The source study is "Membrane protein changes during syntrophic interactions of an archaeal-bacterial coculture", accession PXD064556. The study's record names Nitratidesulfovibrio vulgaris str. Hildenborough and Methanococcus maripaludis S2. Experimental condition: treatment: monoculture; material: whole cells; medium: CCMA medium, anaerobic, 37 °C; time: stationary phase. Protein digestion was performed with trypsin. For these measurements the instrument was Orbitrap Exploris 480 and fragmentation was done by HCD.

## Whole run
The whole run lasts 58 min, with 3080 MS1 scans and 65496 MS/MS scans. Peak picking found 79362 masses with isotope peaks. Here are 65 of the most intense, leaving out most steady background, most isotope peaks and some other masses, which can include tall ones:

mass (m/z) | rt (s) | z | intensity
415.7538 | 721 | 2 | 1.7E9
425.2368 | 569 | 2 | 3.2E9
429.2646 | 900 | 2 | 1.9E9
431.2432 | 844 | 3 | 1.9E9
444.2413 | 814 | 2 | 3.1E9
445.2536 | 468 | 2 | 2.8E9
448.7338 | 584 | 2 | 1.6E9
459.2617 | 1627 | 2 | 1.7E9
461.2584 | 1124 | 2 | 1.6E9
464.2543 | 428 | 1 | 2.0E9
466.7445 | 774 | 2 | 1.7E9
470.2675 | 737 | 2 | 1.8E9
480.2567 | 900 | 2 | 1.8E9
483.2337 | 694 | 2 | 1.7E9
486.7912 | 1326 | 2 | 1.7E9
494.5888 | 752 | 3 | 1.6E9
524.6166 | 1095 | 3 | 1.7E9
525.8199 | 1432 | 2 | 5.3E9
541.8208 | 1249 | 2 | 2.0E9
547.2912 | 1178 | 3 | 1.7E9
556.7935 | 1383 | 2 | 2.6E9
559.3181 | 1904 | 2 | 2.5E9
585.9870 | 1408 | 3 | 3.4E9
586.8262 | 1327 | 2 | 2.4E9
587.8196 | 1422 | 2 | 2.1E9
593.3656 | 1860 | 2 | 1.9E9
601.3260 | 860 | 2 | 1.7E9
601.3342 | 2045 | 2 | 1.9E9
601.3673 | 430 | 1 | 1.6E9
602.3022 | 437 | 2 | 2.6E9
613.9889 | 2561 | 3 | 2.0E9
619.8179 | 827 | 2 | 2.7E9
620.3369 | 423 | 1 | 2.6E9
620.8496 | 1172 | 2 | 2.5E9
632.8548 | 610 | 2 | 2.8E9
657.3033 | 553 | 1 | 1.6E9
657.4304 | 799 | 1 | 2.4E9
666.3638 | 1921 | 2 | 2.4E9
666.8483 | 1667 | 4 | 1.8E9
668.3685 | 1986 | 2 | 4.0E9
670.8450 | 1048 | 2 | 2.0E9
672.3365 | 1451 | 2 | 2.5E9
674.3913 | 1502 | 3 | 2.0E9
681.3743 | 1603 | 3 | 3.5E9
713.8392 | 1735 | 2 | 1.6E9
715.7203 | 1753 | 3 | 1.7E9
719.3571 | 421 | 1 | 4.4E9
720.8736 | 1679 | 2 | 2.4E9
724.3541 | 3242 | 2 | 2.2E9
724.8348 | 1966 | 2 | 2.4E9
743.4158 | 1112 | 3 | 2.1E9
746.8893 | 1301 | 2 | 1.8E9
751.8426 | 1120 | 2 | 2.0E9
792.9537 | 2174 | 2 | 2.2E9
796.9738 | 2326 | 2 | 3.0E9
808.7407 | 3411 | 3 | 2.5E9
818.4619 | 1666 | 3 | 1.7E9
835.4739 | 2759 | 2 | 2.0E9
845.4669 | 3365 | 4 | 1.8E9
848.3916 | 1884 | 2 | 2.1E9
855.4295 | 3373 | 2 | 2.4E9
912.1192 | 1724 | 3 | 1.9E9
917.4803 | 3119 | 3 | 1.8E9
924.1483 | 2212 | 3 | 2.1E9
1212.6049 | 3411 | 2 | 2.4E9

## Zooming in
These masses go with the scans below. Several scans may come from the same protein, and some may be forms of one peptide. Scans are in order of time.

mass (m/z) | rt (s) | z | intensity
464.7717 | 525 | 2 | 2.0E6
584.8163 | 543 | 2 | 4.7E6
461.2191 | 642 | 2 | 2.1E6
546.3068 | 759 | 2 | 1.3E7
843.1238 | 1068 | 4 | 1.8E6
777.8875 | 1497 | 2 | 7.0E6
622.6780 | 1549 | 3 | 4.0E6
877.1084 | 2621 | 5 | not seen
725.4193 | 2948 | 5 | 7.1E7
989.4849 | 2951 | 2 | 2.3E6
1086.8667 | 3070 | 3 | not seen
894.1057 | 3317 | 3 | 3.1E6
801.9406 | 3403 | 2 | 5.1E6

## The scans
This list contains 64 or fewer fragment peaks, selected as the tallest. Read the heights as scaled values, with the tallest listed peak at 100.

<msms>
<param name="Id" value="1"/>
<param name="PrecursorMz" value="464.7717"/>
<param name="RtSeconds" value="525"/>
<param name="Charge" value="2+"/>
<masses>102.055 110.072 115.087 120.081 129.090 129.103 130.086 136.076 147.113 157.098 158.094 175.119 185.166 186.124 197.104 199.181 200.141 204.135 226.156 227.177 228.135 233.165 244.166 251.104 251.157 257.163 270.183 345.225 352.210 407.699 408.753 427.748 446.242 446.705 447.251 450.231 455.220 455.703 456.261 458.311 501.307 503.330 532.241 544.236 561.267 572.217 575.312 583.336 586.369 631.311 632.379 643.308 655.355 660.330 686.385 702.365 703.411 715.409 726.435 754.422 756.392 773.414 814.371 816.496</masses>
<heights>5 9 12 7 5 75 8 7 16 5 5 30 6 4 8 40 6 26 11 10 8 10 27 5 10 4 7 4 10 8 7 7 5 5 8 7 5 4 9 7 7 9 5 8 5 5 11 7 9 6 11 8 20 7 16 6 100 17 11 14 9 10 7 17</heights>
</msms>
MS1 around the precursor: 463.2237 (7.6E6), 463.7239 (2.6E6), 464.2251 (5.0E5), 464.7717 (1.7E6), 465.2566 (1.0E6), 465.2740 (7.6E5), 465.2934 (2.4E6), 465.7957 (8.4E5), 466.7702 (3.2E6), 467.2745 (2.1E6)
What it could be: unassigned

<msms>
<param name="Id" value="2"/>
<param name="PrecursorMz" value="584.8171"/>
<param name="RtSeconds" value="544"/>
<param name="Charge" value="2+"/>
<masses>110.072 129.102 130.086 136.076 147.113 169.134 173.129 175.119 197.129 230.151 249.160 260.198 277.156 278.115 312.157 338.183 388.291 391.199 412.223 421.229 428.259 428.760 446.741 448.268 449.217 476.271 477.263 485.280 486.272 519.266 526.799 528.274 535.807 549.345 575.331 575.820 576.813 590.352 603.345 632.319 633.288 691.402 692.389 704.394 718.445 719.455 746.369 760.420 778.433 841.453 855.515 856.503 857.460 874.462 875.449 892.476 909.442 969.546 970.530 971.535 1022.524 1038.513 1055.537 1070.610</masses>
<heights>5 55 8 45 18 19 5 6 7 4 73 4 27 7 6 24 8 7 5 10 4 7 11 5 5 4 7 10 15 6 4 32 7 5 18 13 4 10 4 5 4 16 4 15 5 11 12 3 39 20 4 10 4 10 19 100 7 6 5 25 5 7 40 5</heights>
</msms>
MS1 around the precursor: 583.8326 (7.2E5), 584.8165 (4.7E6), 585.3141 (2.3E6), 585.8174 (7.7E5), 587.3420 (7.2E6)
What it could be:
  IYNSTSDKIK - 0.99
From: ATP-dependent DNA ligase (MMP0376, Q6M095)
Assignments:
| m/z | ion |
|---|---|
| 147.113 | y1 |
| 260.198 | y2 |
| 388.291 | y3 |
| 590.352 | y5 |
| 691.402 | y6 |
| 778.433 | y7 |
| 892.476 | y8 |
| 446.741 | y8 2+ |
| 1055.537 | y9 |
| 528.274 | y9 2+ |
| 277.156 | b2 |
| 391.199 | b3 |
| 909.442 | b8 |
| 1022.524 | b9 |
| 129.102 | y1-H2O |
| 130.086 | y1-NH3 |
| 760.420 | y7-H2O |
| 874.462 | y8-H2O |
| 875.449 | y8-NH3 |
| 1038.513 | y9-NH3 |
| 519.266 | y9-H2O 2+ |
| 249.160 | a2 |
| 278.115 | internal-YN |
| 136.076 | Y immonium |

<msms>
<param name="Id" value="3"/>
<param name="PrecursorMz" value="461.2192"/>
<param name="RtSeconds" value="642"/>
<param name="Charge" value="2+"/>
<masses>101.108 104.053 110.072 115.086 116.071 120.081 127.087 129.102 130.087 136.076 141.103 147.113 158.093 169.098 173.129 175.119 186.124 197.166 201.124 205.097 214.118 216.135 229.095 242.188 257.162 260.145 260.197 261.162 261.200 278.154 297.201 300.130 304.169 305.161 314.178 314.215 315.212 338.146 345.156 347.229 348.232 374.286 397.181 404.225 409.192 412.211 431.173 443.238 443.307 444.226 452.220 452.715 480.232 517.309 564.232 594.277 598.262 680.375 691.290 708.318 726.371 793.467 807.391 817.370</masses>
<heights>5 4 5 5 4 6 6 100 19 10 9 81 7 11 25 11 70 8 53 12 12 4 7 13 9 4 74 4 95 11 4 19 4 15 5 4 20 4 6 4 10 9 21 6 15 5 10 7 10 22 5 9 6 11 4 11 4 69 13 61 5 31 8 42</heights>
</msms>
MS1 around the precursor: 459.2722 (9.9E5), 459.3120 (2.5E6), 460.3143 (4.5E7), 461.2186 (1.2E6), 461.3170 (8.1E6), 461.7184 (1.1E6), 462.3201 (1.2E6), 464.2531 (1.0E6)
What it could be:
  NVNNAMMK - 0.99
From: Ammonia transporter (amtB, Q6M149)
Assignments:
| m/z | ion |
|---|---|
| 147.113 | y1 |
| 278.154 | y2 |
| 409.192 | y3 |
| 480.232 | y4 |
| 594.277 | y5 |
| 708.318 | y6 |
| 807.391 | y7 |
| 214.118 | b2 |
| 129.102 | y1-H2O |
| 130.087 | y1-NH3 |
| 260.145 | y2-H2O |
| 691.290 | y6-NH3 |
| 186.124 | a2 |
| 452.220 | prec-H2O 2+ |
| 300.130 | internal-NNA |
| 431.173 | internal-NNAM |
| 101.108 | K immonium |
| 104.053 | M immonium |

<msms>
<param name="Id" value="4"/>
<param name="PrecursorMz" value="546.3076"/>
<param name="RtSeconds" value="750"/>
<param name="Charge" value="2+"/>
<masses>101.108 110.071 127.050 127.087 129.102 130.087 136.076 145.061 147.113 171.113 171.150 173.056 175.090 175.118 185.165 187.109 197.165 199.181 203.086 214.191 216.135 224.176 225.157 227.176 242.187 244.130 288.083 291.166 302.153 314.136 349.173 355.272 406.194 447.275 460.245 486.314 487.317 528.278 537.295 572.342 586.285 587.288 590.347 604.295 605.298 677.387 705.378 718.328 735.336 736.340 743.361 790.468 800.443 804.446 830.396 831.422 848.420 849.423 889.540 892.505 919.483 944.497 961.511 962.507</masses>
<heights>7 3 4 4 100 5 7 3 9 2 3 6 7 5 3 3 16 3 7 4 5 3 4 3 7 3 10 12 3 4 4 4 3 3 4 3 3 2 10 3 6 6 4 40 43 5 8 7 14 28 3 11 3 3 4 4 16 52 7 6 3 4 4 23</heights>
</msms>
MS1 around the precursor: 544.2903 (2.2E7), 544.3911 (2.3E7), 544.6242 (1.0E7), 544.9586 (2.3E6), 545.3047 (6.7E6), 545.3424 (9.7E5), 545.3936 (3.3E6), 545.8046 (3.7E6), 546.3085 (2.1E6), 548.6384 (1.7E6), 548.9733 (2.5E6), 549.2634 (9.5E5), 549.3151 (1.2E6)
What it could be:
  AMVLESSVKK - 0.35
  other - 0.65
From: ATP-dependent DNA ligase (MMP0376, Q6M095), if the peptide is right
Assignments:
| m/z | ion |
|---|---|
| 147.113 | y1 |
| 677.387 | y6 |
| 790.468 | y7 |
| 889.540 | y8 |
| 203.086 | b2 |
| 302.153 | b3 |
| 129.102 | y1-H2O |
| 130.087 | y1-NH3 |
| 175.090 | a2 |
| 101.108 | K immonium |
Probable second peptide in the scan: KIIMPTDGSK (2+), giving b2 242.187, y3 291.166, b3 355.272, y4 406.194, b4 486.314, y6 604.295, y7 735.336, y8 848.420, y9 961.511

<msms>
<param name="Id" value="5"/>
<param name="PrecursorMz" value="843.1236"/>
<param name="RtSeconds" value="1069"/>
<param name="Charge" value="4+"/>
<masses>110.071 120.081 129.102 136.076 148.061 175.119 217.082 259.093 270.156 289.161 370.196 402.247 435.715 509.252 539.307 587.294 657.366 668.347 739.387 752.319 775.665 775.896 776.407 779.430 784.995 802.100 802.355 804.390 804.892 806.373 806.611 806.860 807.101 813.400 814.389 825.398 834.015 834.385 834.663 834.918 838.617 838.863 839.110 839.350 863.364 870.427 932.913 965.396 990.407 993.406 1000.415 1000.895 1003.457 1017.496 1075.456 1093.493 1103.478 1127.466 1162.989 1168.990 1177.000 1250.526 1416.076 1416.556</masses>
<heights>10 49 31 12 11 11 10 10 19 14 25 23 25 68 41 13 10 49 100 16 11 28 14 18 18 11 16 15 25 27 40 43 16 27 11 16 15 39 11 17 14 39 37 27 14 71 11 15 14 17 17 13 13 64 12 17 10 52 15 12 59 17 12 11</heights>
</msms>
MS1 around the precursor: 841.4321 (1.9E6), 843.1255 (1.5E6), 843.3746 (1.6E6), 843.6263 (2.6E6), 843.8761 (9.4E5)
What it could be: unidentified

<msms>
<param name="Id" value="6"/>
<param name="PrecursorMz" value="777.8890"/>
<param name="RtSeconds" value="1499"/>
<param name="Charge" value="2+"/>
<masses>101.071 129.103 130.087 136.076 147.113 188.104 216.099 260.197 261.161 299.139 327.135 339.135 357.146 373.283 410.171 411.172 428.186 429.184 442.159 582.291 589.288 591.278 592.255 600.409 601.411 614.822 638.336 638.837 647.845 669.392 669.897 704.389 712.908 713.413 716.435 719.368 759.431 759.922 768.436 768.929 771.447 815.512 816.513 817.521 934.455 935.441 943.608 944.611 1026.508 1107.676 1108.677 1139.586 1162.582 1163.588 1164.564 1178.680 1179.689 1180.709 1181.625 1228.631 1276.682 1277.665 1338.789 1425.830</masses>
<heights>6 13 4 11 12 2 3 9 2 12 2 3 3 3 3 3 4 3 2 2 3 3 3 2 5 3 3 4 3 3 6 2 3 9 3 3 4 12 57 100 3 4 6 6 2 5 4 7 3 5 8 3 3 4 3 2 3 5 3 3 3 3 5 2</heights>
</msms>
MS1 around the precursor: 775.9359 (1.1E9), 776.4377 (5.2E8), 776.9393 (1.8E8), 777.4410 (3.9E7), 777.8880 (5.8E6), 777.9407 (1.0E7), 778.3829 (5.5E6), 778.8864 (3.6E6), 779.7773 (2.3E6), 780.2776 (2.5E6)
What it could be:
  ISENFKTESEDKK - 0.45
  other - 0.55
From: Cobyric acid synthase (HNP89_001414, A0A2L1CC52), if the peptide is right
Assignments:
| m/z | ion |
|---|---|
| 147.113 | y1 |
| 591.278 | b5 |
| 719.368 | b6 |
| 129.103 | y1-H2O |
| 130.087 | y1-NH3 |
| 589.288 | y5-NH3 |

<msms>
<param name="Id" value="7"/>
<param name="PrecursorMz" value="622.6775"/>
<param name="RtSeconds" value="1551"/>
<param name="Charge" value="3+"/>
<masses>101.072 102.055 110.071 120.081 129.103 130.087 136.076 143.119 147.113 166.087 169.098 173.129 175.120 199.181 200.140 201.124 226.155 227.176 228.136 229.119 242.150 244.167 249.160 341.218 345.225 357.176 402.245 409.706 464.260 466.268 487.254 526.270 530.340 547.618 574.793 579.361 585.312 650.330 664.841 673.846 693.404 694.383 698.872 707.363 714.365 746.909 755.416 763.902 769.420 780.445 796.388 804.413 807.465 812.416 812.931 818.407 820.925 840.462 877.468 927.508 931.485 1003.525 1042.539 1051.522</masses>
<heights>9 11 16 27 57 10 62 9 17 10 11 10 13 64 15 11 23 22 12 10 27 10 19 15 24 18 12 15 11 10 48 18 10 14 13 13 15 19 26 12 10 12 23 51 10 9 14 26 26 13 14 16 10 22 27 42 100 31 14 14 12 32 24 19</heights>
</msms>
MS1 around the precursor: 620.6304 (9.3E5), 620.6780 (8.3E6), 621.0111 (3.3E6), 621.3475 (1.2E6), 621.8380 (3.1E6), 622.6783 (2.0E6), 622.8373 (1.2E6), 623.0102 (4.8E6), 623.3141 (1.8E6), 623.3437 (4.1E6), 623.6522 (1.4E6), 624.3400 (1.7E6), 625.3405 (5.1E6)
What it could be:
  AGLDISIHKLPAYPKEN - 0.90
From: Ammonia transporter (amtB, Q6M149)
Assignments:
| m/z | ion |
|---|---|
| 487.254 | y4 |
| 818.407 | y7 |
| 409.706 | y7 2+ |
| 931.485 | y8 |
| 698.872 | y12 2+ |
| 755.416 | y13 2+ |
| 812.931 | y14 2+ |
| 242.150 | b3 |
| 357.176 | b4 |
| 1042.539 | y9-NH3 |
| 746.909 | y13-NH3 2+ |
| 804.413 | y14-NH3 2+ |
| 101.072 | a2 |
| 102.055 | E immonium |
| 110.071 | H immonium |
| 136.076 | Y immonium |

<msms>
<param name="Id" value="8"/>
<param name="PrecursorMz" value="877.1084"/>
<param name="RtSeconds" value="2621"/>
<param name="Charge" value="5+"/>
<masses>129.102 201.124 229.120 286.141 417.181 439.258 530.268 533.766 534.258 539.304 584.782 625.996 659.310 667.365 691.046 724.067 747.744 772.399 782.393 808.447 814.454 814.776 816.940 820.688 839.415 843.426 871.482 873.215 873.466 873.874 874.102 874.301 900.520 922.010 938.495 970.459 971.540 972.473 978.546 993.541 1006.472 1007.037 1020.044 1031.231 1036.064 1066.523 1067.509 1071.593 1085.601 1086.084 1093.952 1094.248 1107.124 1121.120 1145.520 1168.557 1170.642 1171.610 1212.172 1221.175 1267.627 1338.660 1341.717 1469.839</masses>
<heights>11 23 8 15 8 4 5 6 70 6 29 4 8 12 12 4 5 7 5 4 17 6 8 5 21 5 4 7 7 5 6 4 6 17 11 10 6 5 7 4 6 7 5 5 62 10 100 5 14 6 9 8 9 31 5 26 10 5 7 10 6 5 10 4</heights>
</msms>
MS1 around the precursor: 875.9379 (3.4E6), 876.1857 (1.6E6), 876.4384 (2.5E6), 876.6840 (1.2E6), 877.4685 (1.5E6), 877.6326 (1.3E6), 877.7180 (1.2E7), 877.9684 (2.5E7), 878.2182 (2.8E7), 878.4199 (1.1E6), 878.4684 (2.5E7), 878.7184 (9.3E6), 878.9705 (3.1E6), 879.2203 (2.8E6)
What it could be: no reliable match
Some peaks fit a peptide that may have been co-isolated: DIGMLELAEKAGIKYPLIDVAVTPMGNGAGHAVR (4+), giving b2 229.120, b3 286.141, b4 417.181, b5 530.268, y5 539.304, b6 659.310, y7 667.365, b8 843.426, b9 972.473, y11 1066.523, b11 1171.610

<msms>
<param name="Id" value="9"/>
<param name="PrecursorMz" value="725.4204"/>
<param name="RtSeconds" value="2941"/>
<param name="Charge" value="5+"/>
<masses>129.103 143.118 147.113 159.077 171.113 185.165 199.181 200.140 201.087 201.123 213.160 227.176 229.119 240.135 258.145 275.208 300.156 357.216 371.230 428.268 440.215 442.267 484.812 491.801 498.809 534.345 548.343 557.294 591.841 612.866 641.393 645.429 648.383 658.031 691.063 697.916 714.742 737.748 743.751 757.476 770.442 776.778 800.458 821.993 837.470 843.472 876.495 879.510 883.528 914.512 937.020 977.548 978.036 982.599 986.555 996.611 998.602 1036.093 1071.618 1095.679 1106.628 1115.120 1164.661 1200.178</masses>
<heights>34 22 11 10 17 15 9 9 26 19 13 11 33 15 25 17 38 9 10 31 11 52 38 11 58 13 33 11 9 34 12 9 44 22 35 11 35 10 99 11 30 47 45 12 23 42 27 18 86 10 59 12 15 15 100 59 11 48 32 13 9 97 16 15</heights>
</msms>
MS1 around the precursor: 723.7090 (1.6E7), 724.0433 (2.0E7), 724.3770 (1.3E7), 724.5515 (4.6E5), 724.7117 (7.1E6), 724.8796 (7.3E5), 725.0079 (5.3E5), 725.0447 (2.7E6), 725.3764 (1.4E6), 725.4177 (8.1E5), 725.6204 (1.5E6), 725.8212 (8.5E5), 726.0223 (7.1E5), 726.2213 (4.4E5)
What it could be: no reliable match

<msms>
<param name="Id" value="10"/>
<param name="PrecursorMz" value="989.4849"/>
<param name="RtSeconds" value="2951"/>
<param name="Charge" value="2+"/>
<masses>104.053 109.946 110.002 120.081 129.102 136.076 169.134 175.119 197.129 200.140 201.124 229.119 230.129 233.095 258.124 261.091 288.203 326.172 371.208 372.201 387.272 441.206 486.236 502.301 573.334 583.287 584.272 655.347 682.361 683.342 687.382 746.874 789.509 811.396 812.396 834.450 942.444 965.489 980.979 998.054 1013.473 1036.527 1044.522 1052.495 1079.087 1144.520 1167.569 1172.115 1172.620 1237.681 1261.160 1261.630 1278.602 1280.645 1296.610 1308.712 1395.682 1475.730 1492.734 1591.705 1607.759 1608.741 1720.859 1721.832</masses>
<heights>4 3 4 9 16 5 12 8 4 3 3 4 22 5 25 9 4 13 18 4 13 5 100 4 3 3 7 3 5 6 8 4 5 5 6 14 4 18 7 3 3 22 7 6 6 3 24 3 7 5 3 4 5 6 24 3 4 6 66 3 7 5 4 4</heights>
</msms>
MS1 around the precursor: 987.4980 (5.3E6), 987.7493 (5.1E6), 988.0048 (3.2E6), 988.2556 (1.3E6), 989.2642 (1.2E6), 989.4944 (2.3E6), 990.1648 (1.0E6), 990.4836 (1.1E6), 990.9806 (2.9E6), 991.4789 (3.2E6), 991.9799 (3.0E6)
What it could be: no confident match

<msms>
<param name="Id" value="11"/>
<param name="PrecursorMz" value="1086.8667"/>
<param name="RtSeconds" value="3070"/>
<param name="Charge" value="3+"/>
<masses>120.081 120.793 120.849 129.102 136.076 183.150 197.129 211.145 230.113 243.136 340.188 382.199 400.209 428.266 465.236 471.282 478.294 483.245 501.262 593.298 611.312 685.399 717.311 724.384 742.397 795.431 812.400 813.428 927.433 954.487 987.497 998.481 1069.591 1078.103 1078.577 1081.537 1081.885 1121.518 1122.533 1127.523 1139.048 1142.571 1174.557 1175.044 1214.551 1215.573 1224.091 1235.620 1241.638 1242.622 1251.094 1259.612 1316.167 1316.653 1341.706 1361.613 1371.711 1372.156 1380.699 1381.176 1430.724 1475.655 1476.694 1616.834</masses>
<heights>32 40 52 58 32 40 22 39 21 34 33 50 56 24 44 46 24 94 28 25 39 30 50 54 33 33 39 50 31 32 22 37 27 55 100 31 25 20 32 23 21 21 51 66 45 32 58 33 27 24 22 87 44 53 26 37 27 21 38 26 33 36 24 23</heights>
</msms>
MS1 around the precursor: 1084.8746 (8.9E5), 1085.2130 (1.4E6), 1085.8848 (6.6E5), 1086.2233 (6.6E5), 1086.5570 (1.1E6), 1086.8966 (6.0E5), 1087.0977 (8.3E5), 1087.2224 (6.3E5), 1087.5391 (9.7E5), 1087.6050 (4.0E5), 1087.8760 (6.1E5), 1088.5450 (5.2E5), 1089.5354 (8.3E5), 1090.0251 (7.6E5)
What it could be: unassigned

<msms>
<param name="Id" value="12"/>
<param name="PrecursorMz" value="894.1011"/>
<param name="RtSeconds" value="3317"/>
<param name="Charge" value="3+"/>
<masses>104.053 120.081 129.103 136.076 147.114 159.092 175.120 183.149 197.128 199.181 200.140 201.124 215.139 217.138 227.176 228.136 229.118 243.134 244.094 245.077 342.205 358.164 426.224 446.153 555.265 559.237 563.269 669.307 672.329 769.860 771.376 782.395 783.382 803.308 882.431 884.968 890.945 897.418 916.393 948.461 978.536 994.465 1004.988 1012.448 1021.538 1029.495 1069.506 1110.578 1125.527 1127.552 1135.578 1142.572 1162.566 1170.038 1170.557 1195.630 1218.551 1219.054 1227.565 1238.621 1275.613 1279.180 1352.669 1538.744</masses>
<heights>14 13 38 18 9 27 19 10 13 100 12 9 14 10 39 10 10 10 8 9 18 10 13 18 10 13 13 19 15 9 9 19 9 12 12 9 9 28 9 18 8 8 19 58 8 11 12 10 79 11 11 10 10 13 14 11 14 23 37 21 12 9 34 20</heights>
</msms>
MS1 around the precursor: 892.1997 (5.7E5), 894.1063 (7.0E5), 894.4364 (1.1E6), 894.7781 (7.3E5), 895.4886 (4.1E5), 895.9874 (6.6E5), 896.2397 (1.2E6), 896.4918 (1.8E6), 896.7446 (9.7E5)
What it could be:
  IIDSNEIDELWNILDDLNENHR - 0.99
From: ATP-dependent DNA ligase (MMP0376, Q6M095)
Assignments:
| m/z | ion |
|---|---|
| 175.120 | y1 |
| 426.224 | y3 |
| 555.265 | y4 |
| 669.307 | y5 |
| 782.395 | y6 |
| 897.418 | y7 |
| 1012.448 | y8 |
| 1125.527 | y9 |
| 563.269 | y9 2+ |
| 1238.621 | y10 |
| 1352.669 | y11 |
| 1538.744 | y12 |
| 769.860 | y12 2+ |
| 890.945 | y14 2+ |
| 948.461 | y15 2+ |
| 1004.988 | y16 2+ |
| 1069.506 | y17 2+ |
| 1170.038 | y19 2+ |
| 1227.565 | y20 2+ |
| 227.176 | b2 |
| 342.205 | b3 |
| 672.329 | b6 |
| 1142.572 | b10 |
| 1218.551 | y20-H2O 2+ |
| 1219.054 | y20-NH3 2+ |
| 1275.613 | y21-NH3 2+ |
| 882.431 | b8-H2O |
| 199.181 | a2 |
| 200.140 | internal-NI-CO |
| 201.124 | internal-ID-CO |
| 215.139 | internal-EI-CO |
| 228.136 | internal-NI |
| 229.118 | internal-ID |
| 243.134 | internal-EI |
| 244.094 | internal-NE |
| 245.077 | internal-DE |
| 358.164 | internal-EID |
| 446.153 | internal-DSNE |
| 159.092 | W immonium |

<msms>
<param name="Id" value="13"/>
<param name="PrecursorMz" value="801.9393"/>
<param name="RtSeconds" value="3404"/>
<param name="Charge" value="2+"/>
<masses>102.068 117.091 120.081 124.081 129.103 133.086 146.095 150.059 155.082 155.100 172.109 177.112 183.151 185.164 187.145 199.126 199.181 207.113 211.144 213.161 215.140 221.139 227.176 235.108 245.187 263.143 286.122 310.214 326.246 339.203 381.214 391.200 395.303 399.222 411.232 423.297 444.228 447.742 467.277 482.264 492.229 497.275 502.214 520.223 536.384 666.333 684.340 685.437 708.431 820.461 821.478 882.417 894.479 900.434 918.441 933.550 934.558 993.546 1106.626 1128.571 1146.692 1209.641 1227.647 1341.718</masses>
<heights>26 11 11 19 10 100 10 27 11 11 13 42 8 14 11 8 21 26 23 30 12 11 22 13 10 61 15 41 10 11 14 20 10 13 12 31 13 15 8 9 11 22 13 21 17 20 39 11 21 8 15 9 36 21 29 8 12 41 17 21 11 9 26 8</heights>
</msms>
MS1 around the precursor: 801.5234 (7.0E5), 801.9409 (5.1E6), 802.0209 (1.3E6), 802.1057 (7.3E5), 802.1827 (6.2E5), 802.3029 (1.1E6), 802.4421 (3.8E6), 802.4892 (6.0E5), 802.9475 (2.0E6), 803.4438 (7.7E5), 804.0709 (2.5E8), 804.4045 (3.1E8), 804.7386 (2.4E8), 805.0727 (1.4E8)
What it could be: no reliable match

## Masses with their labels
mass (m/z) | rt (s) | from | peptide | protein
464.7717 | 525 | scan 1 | unknown | -
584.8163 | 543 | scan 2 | IYNSTSDKIK | ATP-dependent DNA ligase (Q6M095)
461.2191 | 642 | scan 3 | NVNNAMMK | amtB
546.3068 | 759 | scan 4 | AMVLESSVKK (only a guess) | ATP-dependent DNA ligase (Q6M095), if the peptide is right
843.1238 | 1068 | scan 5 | unknown | -
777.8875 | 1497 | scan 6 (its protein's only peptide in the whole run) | ISENFKTESEDKK (only a guess) | Cobyric acid synthase (A0A2L1CC52), if the peptide is right (rests on one peptide)
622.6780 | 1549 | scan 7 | AGLDISIHKLPAYPKEN | amtB
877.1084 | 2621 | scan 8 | unknown | -
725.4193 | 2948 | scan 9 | unknown | -
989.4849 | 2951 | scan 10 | unknown | -
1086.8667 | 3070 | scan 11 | unknown | -
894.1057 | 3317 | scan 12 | IIDSNEIDELWNILDDLNENHR | ATP-dependent DNA ligase (Q6M095)
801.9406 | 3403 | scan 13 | unknown | -

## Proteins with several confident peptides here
- Scans 2 and 12: 2 peptides of ATP-dependent DNA ligase (MMP0376, Q6M095). These scans cover residues 217-238 and 377-386 of its 394 residues. Scan 4 may belong here too.
- Scans 3 and 7: 2 peptides of Ammonia transporter (amtB, Q6M149). These scans cover residues 55-62 and 395-411 of its 411 residues.